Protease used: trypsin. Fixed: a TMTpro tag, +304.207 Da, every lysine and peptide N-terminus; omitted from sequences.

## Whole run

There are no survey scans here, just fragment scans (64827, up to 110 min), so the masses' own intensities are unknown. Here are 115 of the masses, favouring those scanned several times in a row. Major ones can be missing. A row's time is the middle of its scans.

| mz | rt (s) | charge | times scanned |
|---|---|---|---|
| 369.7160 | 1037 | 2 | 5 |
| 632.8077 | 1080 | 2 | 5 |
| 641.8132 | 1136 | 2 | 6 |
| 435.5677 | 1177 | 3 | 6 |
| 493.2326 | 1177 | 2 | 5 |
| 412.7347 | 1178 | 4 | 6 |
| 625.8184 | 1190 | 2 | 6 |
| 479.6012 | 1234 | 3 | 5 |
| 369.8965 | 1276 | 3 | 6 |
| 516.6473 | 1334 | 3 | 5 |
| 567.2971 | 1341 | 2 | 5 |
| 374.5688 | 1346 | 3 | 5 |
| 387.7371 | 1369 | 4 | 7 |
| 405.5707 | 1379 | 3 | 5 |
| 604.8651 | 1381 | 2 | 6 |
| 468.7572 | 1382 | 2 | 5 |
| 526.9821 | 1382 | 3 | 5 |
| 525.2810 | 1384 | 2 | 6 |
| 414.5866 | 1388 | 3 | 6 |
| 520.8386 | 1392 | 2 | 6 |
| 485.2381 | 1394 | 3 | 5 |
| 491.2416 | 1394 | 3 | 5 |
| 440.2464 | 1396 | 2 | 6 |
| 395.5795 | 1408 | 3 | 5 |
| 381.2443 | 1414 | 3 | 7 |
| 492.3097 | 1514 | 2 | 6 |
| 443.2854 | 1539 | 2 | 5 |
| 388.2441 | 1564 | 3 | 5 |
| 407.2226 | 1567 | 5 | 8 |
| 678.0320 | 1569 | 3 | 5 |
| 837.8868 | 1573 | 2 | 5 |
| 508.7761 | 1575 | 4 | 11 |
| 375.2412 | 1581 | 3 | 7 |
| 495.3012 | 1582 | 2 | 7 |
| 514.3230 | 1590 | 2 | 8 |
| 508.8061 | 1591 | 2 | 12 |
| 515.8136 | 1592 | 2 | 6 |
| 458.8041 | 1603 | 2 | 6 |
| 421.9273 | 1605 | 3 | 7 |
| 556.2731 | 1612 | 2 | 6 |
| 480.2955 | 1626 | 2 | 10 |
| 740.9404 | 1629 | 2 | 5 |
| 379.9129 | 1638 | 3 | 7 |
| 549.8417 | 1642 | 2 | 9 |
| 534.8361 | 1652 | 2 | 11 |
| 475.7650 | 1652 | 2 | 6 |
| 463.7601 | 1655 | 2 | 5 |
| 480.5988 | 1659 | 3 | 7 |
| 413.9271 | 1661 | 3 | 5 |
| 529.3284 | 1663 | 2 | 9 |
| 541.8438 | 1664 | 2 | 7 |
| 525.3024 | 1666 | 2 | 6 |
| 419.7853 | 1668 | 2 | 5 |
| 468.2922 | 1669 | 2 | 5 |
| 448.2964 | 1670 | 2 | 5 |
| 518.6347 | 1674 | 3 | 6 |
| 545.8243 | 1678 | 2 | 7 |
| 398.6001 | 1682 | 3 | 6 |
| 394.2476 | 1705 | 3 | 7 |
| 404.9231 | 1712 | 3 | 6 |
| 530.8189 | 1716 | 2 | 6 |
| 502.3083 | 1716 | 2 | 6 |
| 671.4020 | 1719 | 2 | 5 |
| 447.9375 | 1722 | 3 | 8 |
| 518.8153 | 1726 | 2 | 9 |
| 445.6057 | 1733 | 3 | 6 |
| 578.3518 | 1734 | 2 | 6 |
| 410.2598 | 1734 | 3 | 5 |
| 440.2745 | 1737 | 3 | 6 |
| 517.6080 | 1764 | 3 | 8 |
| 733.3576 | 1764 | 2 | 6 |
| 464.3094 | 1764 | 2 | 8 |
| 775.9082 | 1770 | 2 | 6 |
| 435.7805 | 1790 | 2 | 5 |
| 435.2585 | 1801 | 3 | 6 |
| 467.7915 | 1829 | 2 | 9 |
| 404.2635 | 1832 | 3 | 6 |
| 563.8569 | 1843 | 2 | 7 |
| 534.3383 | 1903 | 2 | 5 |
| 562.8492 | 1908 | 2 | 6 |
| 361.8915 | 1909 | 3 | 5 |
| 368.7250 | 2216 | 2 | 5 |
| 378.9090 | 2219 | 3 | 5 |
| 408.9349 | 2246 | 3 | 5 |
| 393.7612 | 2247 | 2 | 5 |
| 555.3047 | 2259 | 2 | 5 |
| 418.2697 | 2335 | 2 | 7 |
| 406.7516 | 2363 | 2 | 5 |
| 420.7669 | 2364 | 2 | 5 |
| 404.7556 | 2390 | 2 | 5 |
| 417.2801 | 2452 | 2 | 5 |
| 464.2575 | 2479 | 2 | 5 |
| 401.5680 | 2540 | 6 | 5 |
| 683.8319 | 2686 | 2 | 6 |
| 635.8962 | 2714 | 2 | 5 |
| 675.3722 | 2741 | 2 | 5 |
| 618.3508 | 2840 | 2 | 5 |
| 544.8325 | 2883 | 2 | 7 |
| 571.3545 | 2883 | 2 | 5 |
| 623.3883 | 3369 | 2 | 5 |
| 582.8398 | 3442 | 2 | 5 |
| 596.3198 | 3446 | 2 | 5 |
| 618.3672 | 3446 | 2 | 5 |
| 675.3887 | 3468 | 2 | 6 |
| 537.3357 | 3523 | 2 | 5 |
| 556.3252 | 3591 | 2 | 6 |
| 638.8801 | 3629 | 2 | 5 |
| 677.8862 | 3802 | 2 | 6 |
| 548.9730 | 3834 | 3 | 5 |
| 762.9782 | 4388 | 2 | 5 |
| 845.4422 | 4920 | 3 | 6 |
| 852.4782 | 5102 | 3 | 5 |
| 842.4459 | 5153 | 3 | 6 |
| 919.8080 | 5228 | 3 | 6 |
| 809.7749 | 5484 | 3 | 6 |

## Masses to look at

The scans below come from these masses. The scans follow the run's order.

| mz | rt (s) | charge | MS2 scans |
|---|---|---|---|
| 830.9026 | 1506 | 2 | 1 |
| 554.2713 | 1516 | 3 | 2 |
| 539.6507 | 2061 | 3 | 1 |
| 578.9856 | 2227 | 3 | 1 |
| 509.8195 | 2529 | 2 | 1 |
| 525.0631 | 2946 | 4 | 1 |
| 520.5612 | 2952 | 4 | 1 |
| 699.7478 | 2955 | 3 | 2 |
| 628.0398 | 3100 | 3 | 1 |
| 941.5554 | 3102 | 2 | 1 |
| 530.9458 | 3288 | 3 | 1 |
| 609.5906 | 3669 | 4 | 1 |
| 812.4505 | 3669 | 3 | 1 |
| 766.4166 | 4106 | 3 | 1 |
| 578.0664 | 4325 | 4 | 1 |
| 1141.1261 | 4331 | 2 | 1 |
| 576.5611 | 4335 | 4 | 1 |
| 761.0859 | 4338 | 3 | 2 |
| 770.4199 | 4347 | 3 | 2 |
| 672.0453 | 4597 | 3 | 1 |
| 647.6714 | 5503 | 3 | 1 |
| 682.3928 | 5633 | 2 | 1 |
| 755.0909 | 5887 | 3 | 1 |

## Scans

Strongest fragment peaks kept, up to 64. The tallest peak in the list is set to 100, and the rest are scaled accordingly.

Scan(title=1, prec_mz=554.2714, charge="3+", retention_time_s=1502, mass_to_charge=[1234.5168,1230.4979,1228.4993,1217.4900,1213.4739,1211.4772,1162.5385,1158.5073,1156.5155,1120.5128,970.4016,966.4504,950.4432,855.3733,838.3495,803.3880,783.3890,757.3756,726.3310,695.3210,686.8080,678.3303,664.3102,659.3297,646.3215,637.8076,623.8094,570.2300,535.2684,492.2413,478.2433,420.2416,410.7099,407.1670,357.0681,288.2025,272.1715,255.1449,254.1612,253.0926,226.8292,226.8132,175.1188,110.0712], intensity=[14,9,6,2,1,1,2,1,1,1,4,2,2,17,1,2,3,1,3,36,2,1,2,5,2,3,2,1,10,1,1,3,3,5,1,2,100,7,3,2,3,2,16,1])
First choice: DDERYPGHDPR
Probability correct: 99%
Could also be: none in contention
Labelled peaks: [(110.0712, "immonium H"), (175.1188, "y1"), (253.0926, "internal-HD"), (254.1612, "y2-H2O"), (255.1449, "y2-NH3"), (272.1715, "y2"), (407.1670, "internal-PGHD"), (410.7099, "b4++"), (420.2416, "b1"), (492.2413, "b5++"), (535.2684, "b2"), (637.8076, "b8++"), (664.3102, "b3"), (678.3303, "y6"), (686.8080, "b9-NH3++"), (695.3210, "b9++"), (803.3880, "b4-NH3"), (966.4504, "b5-NH3"), (1120.5128, "b7-NH3")]

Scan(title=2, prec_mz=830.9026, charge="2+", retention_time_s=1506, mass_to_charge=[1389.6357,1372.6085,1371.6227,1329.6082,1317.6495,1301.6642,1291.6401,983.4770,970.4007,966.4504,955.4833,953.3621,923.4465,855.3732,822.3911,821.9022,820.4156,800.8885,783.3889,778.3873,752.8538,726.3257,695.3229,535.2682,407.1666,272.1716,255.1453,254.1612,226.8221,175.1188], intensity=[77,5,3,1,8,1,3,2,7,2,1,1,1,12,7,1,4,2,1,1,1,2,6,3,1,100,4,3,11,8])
Same neutral mass as scan 1, in a different charge state and at about the same time. Recurring here: that scan's b2, b9++, y1 and y2.
First choice: DDERYPGHDPR
Probability correct: 99%
Could also be: none in contention
Labelled peaks: [(175.1188, "y1"), (254.1612, "y2-H2O"), (255.1453, "y2-NH3"), (272.1716, "y2"), (407.1666, "internal-PGHD"), (535.2682, "b2"), (695.3229, "b9++"), (820.4156, "b4"), (821.9022, "p-H2O++"), (822.3911, "p-NH3++"), (955.4833, "a5"), (966.4504, "b5-NH3"), (983.4770, "b5"), (1371.6227, "b9-H2O"), (1372.6085, "b9-NH3"), (1389.6357, "b9")]

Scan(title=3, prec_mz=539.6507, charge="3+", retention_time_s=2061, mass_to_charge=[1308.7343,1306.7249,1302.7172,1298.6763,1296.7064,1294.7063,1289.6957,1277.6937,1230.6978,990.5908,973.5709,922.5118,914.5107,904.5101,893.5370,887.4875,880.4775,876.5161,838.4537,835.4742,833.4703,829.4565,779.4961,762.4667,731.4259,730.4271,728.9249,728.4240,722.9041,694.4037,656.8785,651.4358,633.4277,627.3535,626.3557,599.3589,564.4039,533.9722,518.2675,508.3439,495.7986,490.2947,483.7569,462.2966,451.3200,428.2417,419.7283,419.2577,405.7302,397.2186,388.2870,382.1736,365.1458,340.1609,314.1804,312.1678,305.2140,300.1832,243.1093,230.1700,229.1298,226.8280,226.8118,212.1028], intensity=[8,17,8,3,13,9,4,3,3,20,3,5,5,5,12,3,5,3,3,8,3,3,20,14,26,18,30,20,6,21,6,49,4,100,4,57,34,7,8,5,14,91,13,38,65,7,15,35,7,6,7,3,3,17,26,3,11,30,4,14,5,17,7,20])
First choice: NAHPNQSLK
Probability correct: 99%
Could also be: none in contention
Labelled peaks: [(212.1028, "internal-PN"), (243.1093, "internal-NQ"), (305.2140, "cleaved tag"), (314.1804, "b3++"), (340.1609, "internal-PNQ"), (419.2577, "b1"), (419.7283, "b5++"), (451.3200, "y1"), (462.2966, "a2"), (483.7569, "b6++"), (490.2947, "b2"), (495.7986, "y6++"), (518.2675, "b7-H2O++"), (533.9722, "p-NH3+++"), (564.4039, "y2"), (599.3589, "a3"), (627.3535, "b3"), (633.4277, "y3-H2O"), (651.4358, "y3"), (762.4667, "y4-NH3"), (779.4961, "y4"), (838.4537, "b5"), (876.5161, "y5-NH3"), (893.5370, "y5"), (973.5709, "y6-NH3"), (990.5908, "y6")]

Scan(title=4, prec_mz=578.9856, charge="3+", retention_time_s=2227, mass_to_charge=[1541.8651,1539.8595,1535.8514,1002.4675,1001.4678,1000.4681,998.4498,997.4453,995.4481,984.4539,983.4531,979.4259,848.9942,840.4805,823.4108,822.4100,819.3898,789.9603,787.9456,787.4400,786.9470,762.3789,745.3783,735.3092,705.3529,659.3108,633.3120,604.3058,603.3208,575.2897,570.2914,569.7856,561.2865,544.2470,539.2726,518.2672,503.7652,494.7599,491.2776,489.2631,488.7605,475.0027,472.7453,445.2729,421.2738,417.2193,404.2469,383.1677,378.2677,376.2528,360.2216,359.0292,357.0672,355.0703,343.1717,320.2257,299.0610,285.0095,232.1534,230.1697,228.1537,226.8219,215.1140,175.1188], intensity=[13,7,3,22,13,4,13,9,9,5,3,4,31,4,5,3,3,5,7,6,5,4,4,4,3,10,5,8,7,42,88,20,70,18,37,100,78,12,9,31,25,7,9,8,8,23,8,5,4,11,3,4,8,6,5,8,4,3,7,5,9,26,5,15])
First choice: no reliable match

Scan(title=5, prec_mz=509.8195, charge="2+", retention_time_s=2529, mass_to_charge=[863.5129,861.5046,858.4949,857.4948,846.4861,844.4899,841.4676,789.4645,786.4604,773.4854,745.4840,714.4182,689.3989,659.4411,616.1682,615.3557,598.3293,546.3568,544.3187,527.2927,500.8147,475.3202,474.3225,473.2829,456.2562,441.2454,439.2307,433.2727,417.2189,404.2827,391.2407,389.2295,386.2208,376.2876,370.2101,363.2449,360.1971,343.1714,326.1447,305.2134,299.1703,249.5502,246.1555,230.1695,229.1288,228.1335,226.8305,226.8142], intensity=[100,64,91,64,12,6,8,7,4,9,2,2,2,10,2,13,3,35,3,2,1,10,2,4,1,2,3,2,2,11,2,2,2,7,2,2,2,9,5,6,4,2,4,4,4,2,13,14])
First choice: VAAINAR
Probability correct: 50%
Could also be: VAALNAR, probability 50%
Labelled peaks for the leading candidate: [(229.1288, "y2-NH3"), (246.1555, "y2"), (299.1703, "internal-AIN"), (305.2134, "cleaved tag"), (343.1714, "y3-NH3"), (360.1971, "y3"), (370.2101, "internal-AAIN"), (376.2876, "a1"), (404.2827, "b1"), (456.2562, "y4-NH3"), (473.2829, "y4"), (475.3202, "b2"), (500.8147, "p-H2O++"), (527.2927, "y5-NH3"), (544.3187, "y5"), (546.3568, "b3"), (598.3293, "y6-NH3"), (615.3557, "y6"), (659.4411, "b4"), (745.4840, "a5"), (773.4854, "b5")]

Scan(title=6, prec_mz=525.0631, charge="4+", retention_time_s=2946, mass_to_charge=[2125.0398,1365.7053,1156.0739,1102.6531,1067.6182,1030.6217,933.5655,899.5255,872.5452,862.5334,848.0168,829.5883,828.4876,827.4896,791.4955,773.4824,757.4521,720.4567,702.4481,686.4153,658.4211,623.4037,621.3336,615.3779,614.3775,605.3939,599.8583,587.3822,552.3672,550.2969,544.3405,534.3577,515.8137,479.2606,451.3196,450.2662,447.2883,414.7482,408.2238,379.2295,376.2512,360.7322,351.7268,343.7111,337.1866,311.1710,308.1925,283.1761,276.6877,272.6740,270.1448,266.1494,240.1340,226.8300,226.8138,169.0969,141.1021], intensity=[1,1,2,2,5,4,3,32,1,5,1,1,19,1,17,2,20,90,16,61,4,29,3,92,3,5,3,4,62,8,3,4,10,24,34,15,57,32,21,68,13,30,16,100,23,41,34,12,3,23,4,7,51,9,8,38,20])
First choice: AAPAAAAAPAPAAAPATK
Probability correct: 99%
Could also be: none in contention
Labelled peaks: [(141.1021, "internal-AP-CO"), (169.0969, "internal-AP"), (240.1340, "internal-APA"), (266.1494, "internal-PAP"), (270.1448, "internal-PAT"), (276.6877, "y2++"), (311.1710, "internal-APAA"), (337.1866, "internal-APAP"), (351.7268, "y4-H2O++"), (360.7322, "y4++"), (376.2512, "b1"), (408.2238, "internal-PAPAA"), (447.2883, "b2"), (451.3196, "y1"), (479.2606, "internal-PAPAAA"), (515.8137, "y8++"), (534.3577, "y2-H2O"), (544.3405, "b3"), (552.3672, "y2"), (587.3822, "a4"), (599.8583, "y10++"), (605.3939, "y3-H2O"), (615.3779, "b4"), (623.4037, "y3"), (658.4211, "a5"), (686.4153, "b5"), (702.4481, "y4-H2O"), (720.4567, "y4"), (757.4521, "b6"), (773.4824, "y5-H2O"), (791.4955, "y5"), (828.4876, "b7"), (862.5334, "y6"), (899.5255, "b8"), (933.5655, "y7"), (1030.6217, "y8"), (1067.6182, "b10")]

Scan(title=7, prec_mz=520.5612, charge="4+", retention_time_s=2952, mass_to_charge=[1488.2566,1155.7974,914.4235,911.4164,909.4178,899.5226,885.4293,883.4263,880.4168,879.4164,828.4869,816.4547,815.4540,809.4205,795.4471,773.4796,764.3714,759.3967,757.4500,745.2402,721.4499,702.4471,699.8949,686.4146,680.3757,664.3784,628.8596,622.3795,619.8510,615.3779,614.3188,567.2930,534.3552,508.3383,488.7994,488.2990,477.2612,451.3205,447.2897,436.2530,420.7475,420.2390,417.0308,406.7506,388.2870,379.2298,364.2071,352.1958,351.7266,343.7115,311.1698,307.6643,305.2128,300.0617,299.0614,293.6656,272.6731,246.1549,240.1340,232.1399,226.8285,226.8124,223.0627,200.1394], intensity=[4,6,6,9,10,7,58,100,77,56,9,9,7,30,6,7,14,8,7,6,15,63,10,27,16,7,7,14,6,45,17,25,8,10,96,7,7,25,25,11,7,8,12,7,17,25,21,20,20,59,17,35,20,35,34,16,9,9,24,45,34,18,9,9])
Relative to scan 6, this peptide measures about 18.01 Da lighter. Shared peaks include scan 6's b2, b4, b5, b6, b7, b8 and y1. Moved by the same mass, divided by the ion's charge: scan 6's y2 to 534.3552, y4 to 702.4471, y4++ to 351.7266, y5 to 773.4796.
First choice: AAPAAAAAPAPAAAPAT[-18.0106]K
Probability correct: 90%
Could also be: none in contention
Labelled peaks: [(305.2128, "cleaved tag"), (351.7266, "y4++"), (447.2897, "b2"), (451.3205, "y1"), (534.3552, "y2"), (615.3779, "b4"), (686.4146, "b5"), (702.4471, "y4"), (757.4500, "b6"), (773.4796, "y5"), (828.4869, "b7"), (899.5226, "b8")]

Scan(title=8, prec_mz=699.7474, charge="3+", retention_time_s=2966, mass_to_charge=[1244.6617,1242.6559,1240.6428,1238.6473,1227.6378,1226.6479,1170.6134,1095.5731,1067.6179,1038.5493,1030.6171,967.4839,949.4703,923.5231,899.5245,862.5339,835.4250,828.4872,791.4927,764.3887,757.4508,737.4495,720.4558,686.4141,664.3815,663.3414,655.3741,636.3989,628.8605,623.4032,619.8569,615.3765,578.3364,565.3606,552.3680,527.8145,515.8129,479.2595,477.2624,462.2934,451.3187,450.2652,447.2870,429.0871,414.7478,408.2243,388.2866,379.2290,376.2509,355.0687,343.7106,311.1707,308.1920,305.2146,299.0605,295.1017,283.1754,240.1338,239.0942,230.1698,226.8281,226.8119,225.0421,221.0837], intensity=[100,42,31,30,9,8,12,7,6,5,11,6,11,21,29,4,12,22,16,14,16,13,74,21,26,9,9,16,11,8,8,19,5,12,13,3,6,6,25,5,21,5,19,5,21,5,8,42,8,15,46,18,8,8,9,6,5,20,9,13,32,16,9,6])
Same neutral mass as scan 6, at another charge and at about the same time. The peaks in common include that scan's y1, y2, y3, y4, y5, y6, y8 and y8++.
First choice: AAPAAAAAPAPAAAPATK
Probability correct: 99%
Could also be: none in contention
Labelled peaks: [(240.1338, "internal-APA"), (305.2146, "cleaved tag"), (311.1707, "internal-APAA"), (376.2509, "b1"), (408.2243, "internal-PAPAA"), (447.2870, "b2"), (451.3187, "y1"), (479.2595, "internal-PAPAAA"), (515.8129, "y8++"), (552.3680, "y2"), (615.3765, "b4"), (623.4032, "y3"), (686.4141, "b5"), (720.4558, "y4"), (757.4508, "b6"), (791.4927, "y5"), (828.4872, "b7"), (862.5339, "y6"), (899.5245, "b8"), (1030.6171, "y8"), (1067.6179, "b10")]
Probable co-eluting peptide: GDWTANK, charge 2, m/z 700.39; its peaks: b2 477.2624, y2 565.3606, y3 636.3989, b3 663.3414, y4 737.4495, b4 764.3887, b5 835.4250, y5 923.5231, b6 949.4703, y6 1038.5493

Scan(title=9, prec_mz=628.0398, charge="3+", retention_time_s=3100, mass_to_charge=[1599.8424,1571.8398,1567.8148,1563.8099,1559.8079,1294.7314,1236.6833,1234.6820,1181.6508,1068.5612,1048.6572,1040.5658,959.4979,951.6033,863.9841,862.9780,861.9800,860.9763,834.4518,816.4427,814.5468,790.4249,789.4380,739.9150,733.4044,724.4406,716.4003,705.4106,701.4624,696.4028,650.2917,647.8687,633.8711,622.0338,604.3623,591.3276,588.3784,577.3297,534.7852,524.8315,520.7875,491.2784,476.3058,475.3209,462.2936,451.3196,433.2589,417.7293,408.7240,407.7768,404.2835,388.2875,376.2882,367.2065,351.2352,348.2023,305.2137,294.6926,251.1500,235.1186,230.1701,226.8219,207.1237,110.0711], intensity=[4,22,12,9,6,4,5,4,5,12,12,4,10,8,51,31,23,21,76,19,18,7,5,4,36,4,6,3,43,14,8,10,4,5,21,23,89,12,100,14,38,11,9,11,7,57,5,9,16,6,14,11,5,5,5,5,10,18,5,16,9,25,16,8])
First choice: VAEETPHLIHK
Probability correct: 99%
Could also be: none in contention
Labelled peaks: [(110.0711, "immonium H"), (207.1237, "internal-PH-CO"), (235.1186, "internal-PH"), (251.1500, "internal-HL"), (294.6926, "y2++"), (305.2137, "cleaved tag"), (348.2023, "internal-PHL"), (351.2352, "y3++"), (376.2882, "a1"), (404.2835, "b1"), (407.7768, "y4++"), (451.3196, "y1"), (475.3209, "b2"), (476.3058, "y5++"), (524.8315, "y6++"), (534.7852, "b7++"), (588.3784, "y2"), (591.3276, "b8++"), (604.3623, "b3"), (622.0338, "p-H2O+++"), (647.8687, "b9++"), (701.4624, "y3"), (705.4106, "a4"), (716.4003, "b10++"), (733.4044, "b4"), (739.9150, "y10++"), (814.5468, "y4"), (816.4427, "b5-H2O"), (834.4518, "b5"), (951.6033, "y5"), (1040.5658, "a7"), (1048.6572, "y6"), (1068.5612, "b7"), (1181.6508, "b8"), (1294.7314, "b9")]

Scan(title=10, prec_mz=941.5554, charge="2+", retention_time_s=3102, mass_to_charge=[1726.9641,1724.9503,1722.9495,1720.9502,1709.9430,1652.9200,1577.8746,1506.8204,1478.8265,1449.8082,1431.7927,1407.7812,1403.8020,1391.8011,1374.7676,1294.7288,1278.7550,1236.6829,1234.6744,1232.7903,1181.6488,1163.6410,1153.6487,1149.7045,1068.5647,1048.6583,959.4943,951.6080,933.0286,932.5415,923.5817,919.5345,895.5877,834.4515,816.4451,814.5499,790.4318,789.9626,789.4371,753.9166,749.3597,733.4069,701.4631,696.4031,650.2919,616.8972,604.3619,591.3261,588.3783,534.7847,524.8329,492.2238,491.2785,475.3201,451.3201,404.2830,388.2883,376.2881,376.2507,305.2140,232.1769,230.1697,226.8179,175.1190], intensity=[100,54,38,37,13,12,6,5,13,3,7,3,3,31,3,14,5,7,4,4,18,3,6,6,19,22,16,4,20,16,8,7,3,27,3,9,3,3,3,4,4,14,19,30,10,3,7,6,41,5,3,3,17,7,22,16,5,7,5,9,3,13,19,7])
The same neutral mass as scan 9, at another charge and at about the same time. Recurring here: that scan's b9, y1, y2, y3, y4, y5, y6 and y6++.
First choice: VAEETPHLIHK
Probability correct: 99%
Could also be: none in contention
Labelled peaks: [(305.2140, "cleaved tag"), (376.2881, "a1"), (404.2830, "b1"), (451.3201, "y1"), (475.3201, "b2"), (524.8329, "y6++"), (534.7847, "b7++"), (588.3783, "y2"), (591.3261, "b8++"), (604.3619, "b3"), (701.4631, "y3"), (733.4069, "b4"), (814.5499, "y4"), (816.4451, "b5-H2O"), (834.4515, "b5"), (951.6080, "y5"), (1048.6583, "y6"), (1068.5647, "b7"), (1149.7045, "y7"), (1153.6487, "a8"), (1163.6410, "b8-H2O"), (1181.6488, "b8"), (1278.7550, "y8"), (1294.7288, "b9"), (1403.8020, "a10"), (1407.7812, "y9"), (1431.7927, "b10"), (1478.8265, "y10")]
Probable co-eluting peptide: ADKPLVGTGMER, charge 2, m/z 941.53; its peaks: y1 175.1190, b2 491.2785, y4 492.2238, y6 650.2919, y7 749.3597, b3 923.5817, y9 959.4943, b6 1232.7903, y10 1391.8011, y11 1506.8204

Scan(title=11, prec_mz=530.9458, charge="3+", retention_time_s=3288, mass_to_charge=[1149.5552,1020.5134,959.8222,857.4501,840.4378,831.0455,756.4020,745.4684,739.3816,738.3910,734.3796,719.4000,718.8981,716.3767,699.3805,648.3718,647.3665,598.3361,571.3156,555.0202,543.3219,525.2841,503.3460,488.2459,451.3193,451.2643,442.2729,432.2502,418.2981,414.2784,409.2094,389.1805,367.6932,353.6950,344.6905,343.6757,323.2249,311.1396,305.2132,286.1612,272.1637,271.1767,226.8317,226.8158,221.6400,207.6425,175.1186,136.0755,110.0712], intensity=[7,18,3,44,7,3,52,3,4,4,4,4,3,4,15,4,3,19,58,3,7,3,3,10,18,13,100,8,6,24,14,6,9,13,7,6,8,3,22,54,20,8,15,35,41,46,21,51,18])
First choice: HEYTGTFYLR
Probability correct: 99%
Could also be: none in contention
Labelled peaks: [(110.0712, "immonium H"), (136.0755, "immonium Y"), (175.1186, "y1"), (221.6400, "b1++"), (271.1767, "y2-NH3"), (286.1612, "b2++"), (305.2132, "cleaved tag"), (311.1396, "internal-FY"), (367.6932, "b3++"), (409.2094, "b4-H2O++"), (414.2784, "a1"), (442.2729, "b1"), (451.2643, "y3"), (488.2459, "b6-H2O++"), (543.3219, "a2"), (571.3156, "b2"), (598.3361, "y4"), (699.3805, "y5"), (734.3796, "b3"), (738.3910, "y6-H2O"), (739.3816, "y6-NH3"), (756.4020, "y6"), (857.4501, "y7"), (1020.5134, "y8"), (1149.5552, "y9")]

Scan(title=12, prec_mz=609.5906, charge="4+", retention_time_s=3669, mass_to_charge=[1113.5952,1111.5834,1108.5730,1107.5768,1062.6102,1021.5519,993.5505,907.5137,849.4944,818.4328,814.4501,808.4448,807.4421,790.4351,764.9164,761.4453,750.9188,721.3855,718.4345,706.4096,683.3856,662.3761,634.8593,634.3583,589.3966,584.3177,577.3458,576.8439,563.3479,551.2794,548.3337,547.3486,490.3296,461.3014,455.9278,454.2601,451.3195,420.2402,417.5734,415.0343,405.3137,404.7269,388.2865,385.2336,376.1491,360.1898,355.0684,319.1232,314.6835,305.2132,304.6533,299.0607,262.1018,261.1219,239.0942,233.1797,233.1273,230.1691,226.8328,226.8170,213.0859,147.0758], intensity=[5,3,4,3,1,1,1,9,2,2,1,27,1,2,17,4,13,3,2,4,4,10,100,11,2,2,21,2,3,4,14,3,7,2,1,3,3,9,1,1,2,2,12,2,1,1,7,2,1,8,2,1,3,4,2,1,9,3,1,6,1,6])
First choice: DMGLKDPYVGKGDQ
Probability correct: 99%
Could also be: none in contention
Labelled peaks: [(147.0758, "y1"), (213.0859, "internal-DP"), (233.1273, "internal-PY-CO"), (261.1219, "internal-PY"), (262.1018, "y2"), (305.2132, "cleaved tag"), (319.1232, "y3"), (360.1898, "internal-PYV"), (376.1491, "internal-DPY"), (404.7269, "y5++"), (420.2402, "b1"), (454.2601, "y6++"), (490.3296, "internal-GK"), (547.3486, "internal-GKG"), (548.3337, "internal-KD"), (551.2794, "b2"), (577.3458, "b5++"), (584.3177, "y8++"), (589.3966, "internal-VGK"), (634.8593, "b6++"), (662.3761, "internal-GKGD"), (683.3856, "b7++"), (706.4096, "b11+++"), (718.4345, "internal-GLKD"), (721.3855, "b4"), (764.9164, "b8++"), (790.4351, "y5-H2O"), (808.4448, "y5"), (814.4501, "b9++"), (907.5137, "y6")]

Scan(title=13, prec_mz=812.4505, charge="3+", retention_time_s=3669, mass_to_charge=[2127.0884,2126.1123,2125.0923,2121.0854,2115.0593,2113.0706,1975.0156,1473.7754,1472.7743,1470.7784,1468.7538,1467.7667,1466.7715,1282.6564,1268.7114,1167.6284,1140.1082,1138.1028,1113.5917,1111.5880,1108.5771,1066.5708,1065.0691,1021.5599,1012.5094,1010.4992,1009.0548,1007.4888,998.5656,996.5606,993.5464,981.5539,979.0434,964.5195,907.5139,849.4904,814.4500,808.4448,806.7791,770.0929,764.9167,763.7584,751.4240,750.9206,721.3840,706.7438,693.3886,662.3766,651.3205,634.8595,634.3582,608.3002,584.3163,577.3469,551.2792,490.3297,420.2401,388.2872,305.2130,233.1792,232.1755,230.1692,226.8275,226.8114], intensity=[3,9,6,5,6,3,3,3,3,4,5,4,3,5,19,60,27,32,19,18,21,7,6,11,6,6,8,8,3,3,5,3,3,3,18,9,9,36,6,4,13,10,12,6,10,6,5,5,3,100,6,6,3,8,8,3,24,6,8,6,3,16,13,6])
Same neutral mass as scan 12, in a different charge state and at about the same time. The peaks in common include that scan's b4, b5++, b6++, b8++, b9++, y5, y6 and y8++.
First choice: DMGLKDPYVGKGDQ
Probability correct: 99%
Could also be: none in contention
Labelled peaks: [(305.2130, "cleaved tag"), (420.2401, "b1"), (490.3297, "internal-GK"), (551.2792, "b2"), (577.3469, "b5++"), (584.3163, "y8++"), (608.3002, "b3"), (634.8595, "b6++"), (662.3766, "internal-GKGD"), (693.3886, "a4"), (721.3840, "b4"), (751.4240, "y4"), (764.9167, "b8++"), (806.7791, "p-NH3+++"), (808.4448, "y5"), (814.4500, "b9++"), (907.5139, "y6"), (1167.6284, "y8"), (1268.7114, "b6"), (1282.6564, "y9")]

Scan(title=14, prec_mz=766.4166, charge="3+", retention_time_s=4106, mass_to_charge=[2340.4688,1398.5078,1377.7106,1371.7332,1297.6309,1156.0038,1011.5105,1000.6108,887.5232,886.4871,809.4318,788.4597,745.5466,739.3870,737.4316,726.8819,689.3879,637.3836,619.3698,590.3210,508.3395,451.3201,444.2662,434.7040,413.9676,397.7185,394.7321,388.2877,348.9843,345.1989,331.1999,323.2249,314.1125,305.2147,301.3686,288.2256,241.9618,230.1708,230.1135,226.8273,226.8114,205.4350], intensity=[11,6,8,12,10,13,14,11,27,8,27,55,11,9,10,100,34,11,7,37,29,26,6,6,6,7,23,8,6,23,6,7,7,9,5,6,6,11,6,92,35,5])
First choice: no peptide assigned

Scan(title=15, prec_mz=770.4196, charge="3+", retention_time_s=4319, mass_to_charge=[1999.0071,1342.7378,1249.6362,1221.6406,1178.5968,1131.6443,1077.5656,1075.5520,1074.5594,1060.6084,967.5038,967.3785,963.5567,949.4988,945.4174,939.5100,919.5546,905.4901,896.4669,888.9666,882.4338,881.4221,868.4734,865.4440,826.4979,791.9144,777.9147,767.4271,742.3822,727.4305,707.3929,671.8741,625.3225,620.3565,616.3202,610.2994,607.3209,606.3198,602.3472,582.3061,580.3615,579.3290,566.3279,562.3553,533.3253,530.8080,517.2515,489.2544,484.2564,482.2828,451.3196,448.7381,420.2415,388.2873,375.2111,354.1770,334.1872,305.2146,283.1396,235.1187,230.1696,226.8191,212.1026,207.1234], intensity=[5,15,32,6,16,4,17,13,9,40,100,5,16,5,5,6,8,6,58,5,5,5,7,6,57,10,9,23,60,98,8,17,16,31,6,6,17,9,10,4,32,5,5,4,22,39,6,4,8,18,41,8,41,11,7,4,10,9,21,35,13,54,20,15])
First choice: DISFEAPNAPHVFQ[+0.9840]K
Probability correct: 99%
Could also be: none in contention
Labelled peaks: [(207.1234, "internal-PH-CO"), (212.1026, "internal-PN"), (235.1187, "internal-PH"), (283.1396, "internal-APN"), (305.2146, "cleaved tag"), (334.1872, "internal-PHV"), (354.1770, "internal-APNA"), (420.2415, "b1"), (451.3196, "y1"), (482.2828, "y5++"), (517.2515, "internal-PNAPH"), (530.8080, "y6++"), (533.3253, "b2"), (562.3553, "y2-H2O"), (566.3279, "y7++"), (580.3615, "y2"), (602.3472, "b3-H2O"), (610.2994, "internal-PHVFQ[+0.9840]"), (616.3202, "internal-PNAPHV"), (620.3565, "b3"), (671.8741, "y9++"), (707.3929, "y10++"), (727.4305, "y3"), (742.3822, "b11++"), (767.4271, "b4"), (791.9144, "b12++"), (826.4979, "y4"), (865.4440, "b13++"), (868.4734, "a5"), (888.9666, "y13++"), (896.4669, "b5"), (939.5100, "a6"), (949.4988, "b6-H2O"), (963.5567, "y5"), (967.5038, "b6"), (1060.6084, "y6"), (1131.6443, "y7"), (1178.5968, "b8"), (1221.6406, "a9"), (1249.6362, "b9"), (1342.7378, "y9")]

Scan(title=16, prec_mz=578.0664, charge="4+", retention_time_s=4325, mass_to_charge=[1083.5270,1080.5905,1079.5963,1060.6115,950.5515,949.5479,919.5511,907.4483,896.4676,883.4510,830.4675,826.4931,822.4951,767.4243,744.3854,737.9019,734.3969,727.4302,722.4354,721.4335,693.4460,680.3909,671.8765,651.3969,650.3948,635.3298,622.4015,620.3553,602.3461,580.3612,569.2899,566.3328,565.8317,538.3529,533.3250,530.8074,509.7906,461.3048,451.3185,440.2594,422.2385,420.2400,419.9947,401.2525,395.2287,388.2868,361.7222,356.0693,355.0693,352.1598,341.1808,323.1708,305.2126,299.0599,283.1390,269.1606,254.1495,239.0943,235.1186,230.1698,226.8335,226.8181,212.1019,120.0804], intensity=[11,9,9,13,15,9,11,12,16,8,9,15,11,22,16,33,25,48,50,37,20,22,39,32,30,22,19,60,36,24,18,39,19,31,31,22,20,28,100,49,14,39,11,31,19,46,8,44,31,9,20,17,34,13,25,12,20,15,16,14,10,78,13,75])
The same neutral mass as scan 15, at another charge and at about the same time. Recurring here: that scan's b5, y1, y2, y3, y4, y6, y6++ and y9++.
First choice: DISFEAPNAPHVFQ[+0.9840]K
Probability correct: 99%
Could also be: none in contention
Labelled peaks: [(120.0804, "immonium F"), (283.1390, "internal-APN"), (305.2126, "cleaved tag"), (420.2400, "b1"), (451.3185, "y1"), (530.8074, "y6++"), (533.3250, "b2"), (580.3612, "y2"), (602.3461, "b3-H2O"), (620.3553, "b3"), (671.8765, "y9++"), (727.4302, "y3"), (767.4243, "b4"), (826.4931, "y4"), (896.4676, "b5"), (1060.6115, "y6")]

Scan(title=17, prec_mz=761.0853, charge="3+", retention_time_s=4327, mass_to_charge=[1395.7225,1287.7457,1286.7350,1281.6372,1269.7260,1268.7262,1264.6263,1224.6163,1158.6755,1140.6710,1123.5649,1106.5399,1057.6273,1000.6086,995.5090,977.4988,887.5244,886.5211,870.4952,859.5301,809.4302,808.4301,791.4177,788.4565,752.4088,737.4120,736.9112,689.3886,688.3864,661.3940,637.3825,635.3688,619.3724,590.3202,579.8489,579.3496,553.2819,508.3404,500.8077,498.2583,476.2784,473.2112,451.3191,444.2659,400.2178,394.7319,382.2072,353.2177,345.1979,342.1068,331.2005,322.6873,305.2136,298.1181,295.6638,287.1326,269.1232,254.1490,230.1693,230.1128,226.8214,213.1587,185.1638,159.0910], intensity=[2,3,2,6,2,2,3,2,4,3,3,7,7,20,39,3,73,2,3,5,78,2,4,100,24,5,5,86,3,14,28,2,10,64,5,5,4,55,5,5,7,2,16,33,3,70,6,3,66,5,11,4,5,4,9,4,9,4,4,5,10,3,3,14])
First choice: GNNVVVLGTQWGDEGK
Probability correct: 99%
Could also be: none in contention
Labelled peaks: [(159.0910, "immonium W"), (185.1638, "internal-VL-CO"), (213.1587, "internal-VL"), (230.1128, "internal-TQ"), (269.1232, "internal-GTQ-H2O"), (287.1326, "internal-GTQ"), (305.2136, "cleaved tag"), (400.2178, "internal-LGTQ"), (451.3191, "y1"), (473.2112, "internal-GTQW"), (476.2784, "b2"), (498.2583, "y6++"), (508.3404, "y2"), (553.2819, "y7-H2O++"), (590.3202, "b3"), (619.3724, "y3-H2O"), (637.3825, "y3"), (661.3940, "a4"), (689.3886, "b4"), (752.4088, "y4"), (788.4565, "b5"), (791.4177, "y5-H2O"), (809.4302, "y5"), (859.5301, "a6"), (870.4952, "b6-NH3"), (887.5244, "b6"), (977.4988, "y6-H2O"), (995.5090, "y6"), (1000.6086, "b7"), (1057.6273, "b8"), (1106.5399, "y7-NH3"), (1123.5649, "y7"), (1140.6710, "b9-H2O"), (1158.6755, "b9"), (1224.6163, "y8"), (1268.7262, "b10-H2O"), (1269.7260, "b10-H2O iso1"), (1281.6372, "y9"), (1286.7350, "b10"), (1287.7457, "b10 iso1")]

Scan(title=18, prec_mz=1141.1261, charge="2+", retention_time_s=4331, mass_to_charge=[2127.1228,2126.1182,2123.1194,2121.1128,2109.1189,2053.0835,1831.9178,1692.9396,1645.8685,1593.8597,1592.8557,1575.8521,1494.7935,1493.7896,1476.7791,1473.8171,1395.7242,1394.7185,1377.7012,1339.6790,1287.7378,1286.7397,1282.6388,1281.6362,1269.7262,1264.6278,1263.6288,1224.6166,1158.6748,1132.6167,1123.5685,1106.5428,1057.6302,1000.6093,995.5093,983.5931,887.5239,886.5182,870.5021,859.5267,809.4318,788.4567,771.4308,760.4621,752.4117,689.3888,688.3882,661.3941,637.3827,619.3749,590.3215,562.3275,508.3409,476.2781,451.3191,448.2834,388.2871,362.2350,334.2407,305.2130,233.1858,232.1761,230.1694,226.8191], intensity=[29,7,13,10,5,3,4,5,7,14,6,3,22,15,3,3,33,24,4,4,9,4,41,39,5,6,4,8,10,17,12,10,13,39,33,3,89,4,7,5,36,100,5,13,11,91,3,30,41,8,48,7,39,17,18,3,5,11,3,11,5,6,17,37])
The same neutral mass as scan 17, in a different charge state and at about the same time. Shared peaks include that scan's y2, y3, y4, y5, y6, y7, y8 and y9.
First choice: GNNVVVLGTQWGDEGK
Probability correct: 99%
Could also be: none in contention
Labelled peaks: [(305.2130, "cleaved tag"), (334.2407, "a1"), (362.2350, "b1"), (448.2834, "a2"), (451.3191, "y1"), (476.2781, "b2"), (508.3409, "y2"), (562.3275, "a3"), (590.3215, "b3"), (619.3749, "y3-H2O"), (637.3827, "y3"), (661.3941, "a4"), (689.3888, "b4"), (752.4117, "y4"), (760.4621, "a5"), (771.4308, "b5-NH3"), (788.4567, "b5"), (809.4318, "y5"), (859.5267, "a6"), (870.5021, "b6-NH3"), (887.5239, "b6"), (995.5093, "y6"), (1000.6093, "b7"), (1057.6302, "b8"), (1106.5428, "y7-NH3"), (1123.5685, "y7"), (1132.6167, "p-NH3++"), (1158.6748, "b9"), (1224.6166, "y8"), (1263.6288, "y9-H2O"), (1264.6278, "y9-H2O iso1"), (1281.6362, "y9"), (1282.6388, "y9 iso1"), (1286.7397, "b10"), (1377.7012, "y10-NH3"), (1394.7185, "y10"), (1395.7242, "y10 iso1"), (1493.7896, "y11"), (1494.7935, "y11 iso1"), (1592.8557, "y12")]

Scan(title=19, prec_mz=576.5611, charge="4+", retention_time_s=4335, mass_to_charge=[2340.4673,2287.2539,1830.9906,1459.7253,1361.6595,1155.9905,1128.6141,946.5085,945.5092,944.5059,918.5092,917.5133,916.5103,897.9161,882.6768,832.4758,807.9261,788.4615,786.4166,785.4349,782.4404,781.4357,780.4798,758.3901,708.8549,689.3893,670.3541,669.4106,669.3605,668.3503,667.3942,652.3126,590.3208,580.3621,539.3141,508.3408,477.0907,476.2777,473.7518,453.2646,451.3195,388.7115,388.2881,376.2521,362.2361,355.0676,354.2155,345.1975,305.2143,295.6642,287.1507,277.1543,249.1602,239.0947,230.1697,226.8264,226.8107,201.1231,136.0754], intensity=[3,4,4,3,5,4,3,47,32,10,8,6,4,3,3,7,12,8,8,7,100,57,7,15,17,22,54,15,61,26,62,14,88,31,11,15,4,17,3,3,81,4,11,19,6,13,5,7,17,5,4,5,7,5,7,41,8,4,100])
Relative to scan 18, the neutral mass is about 21.98 Da heavier. The peaks in common include scan 18's b1, b2, b3, b4, b5, y1 and y2.
First choice: GNNVVVLGTQWGDEGK, carrying a sodium ion in place of a proton (+21.982 Da) at an undetermined site
Probability correct: 90%
Could also be: none in contention
Labelled peaks: [(305.2143, "cleaved tag"), (362.2361, "b1"), (451.3195, "y1"), (476.2777, "b2"), (508.3408, "y2"), (590.3208, "b3"), (652.3126, "y9++"), (689.3893, "b4"), (708.8549, "y10++"), (758.3901, "y11++"), (788.4615, "b5"), (807.9261, "y12++")]

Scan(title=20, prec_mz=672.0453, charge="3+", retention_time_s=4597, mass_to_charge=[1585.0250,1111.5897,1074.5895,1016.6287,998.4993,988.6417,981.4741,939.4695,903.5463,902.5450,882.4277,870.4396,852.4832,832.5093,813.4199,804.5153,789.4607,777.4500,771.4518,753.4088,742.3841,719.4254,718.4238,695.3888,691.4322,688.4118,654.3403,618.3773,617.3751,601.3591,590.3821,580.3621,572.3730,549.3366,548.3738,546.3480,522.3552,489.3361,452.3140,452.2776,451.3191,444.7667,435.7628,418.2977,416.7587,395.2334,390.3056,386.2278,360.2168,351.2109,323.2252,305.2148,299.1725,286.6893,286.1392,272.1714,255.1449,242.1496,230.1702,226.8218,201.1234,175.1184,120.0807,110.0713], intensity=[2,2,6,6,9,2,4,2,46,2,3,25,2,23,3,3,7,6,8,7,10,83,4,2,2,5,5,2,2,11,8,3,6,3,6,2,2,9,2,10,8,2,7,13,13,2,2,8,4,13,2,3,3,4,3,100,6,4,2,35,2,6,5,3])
First choice: LATELALQGAAGNIDPR
Probability correct: 99%
Could also be: none in contention
Labelled peaks: [(175.1184, "y1"), (242.1496, "internal-LQ"), (255.1449, "y2-NH3"), (272.1714, "y2"), (299.1725, "internal-LQG"), (305.2148, "cleaved tag"), (390.3056, "a1"), (418.2977, "b1"), (489.3361, "b2"), (572.3730, "b3-H2O"), (590.3821, "b3"), (691.4322, "a4"), (719.4254, "b4"), (742.3841, "y7"), (804.5153, "a5"), (813.4199, "y8"), (832.5093, "b5"), (870.4396, "y9"), (903.5463, "b6"), (981.4741, "y10-NH3"), (998.4993, "y10"), (1016.6287, "b7"), (1111.5897, "y11")]

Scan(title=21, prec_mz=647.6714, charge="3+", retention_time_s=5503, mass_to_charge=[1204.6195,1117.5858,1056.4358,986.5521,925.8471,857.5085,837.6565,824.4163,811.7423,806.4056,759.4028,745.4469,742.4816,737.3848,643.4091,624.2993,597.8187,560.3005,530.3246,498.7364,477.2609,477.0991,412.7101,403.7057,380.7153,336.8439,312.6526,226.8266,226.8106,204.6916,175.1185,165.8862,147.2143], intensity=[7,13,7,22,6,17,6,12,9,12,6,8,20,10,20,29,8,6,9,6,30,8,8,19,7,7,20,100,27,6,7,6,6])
First choice: GDM[+15.9949]LSMEDVLEILR
Probability correct: 99%
Could also be: none in contention
Labelled peaks: [(175.1185, "y1"), (477.2609, "b2"), (530.3246, "y4"), (560.3005, "b3-CH4SO"), (624.2993, "b3"), (643.4091, "y5"), (737.3848, "b4"), (742.4816, "y6"), (806.4056, "b5-H2O"), (824.4163, "b5"), (857.5085, "y7"), (986.5521, "y8"), (1117.5858, "y9"), (1204.6195, "y10")]

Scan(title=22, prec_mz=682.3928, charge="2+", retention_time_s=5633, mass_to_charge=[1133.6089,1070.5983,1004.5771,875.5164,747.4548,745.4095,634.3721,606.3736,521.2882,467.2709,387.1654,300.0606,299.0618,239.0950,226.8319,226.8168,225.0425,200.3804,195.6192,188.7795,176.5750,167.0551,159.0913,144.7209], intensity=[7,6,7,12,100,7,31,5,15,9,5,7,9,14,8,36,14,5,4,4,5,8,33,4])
First choice: SELLWAEVL
Probability correct: 70%
Could also be: another sequence or form, probability 30%
Labelled peaks: [(159.0913, "immonium W"), (387.1654, "internal-WAE"), (521.2882, "b2"), (606.3736, "a3"), (634.3721, "b3"), (747.4548, "b4"), (1004.5771, "b6"), (1133.6089, "b7")]

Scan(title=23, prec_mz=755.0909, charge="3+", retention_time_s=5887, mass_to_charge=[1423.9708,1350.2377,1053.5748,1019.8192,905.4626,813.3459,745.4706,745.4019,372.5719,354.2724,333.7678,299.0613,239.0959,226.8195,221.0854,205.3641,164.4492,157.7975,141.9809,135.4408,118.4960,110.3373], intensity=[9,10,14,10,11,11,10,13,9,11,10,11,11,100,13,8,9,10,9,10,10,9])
First choice: unidentified

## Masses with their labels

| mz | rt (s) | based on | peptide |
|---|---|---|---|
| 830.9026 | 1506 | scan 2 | DDERYPGHDPR |
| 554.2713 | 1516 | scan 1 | DDERYPGHDPR |
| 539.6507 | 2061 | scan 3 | NAHPNQSLK |
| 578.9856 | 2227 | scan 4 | unknown |
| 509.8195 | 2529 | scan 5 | VAAINAR (I or L uncertain) |
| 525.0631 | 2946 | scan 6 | AAPAAAAAPAPAAAPATK |
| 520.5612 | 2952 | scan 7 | AAPAAAAAPAPAAAPAT[-18.0106]K |
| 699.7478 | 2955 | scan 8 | AAPAAAAAPAPAAAPATK |
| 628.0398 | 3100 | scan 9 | VAEETPHLIHK |
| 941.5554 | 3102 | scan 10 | VAEETPHLIHK |
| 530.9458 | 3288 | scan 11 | HEYTGTFYLR |
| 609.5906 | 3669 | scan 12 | DMGLKDPYVGKGDQ |
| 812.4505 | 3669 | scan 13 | DMGLKDPYVGKGDQ |
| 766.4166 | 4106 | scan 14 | unknown |
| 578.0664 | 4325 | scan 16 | DISFEAPNAPHVFQ[+0.9840]K |
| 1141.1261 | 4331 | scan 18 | GNNVVVLGTQWGDEGK |
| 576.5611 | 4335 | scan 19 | GNNVVVLGTQWGDEGK plus a sodium ion in place of a proton (+21.982 Da), site not determined |
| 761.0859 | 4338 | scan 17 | GNNVVVLGTQWGDEGK |
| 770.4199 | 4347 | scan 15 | DISFEAPNAPHVFQ[+0.9840]K |
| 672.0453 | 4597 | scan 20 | LATELALQGAAGNIDPR |
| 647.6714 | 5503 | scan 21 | GDM[+15.9949]LSMEDVLEILR |
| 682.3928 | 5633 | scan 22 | SELLWAEVL (uncertain) |
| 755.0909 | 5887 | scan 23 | unknown |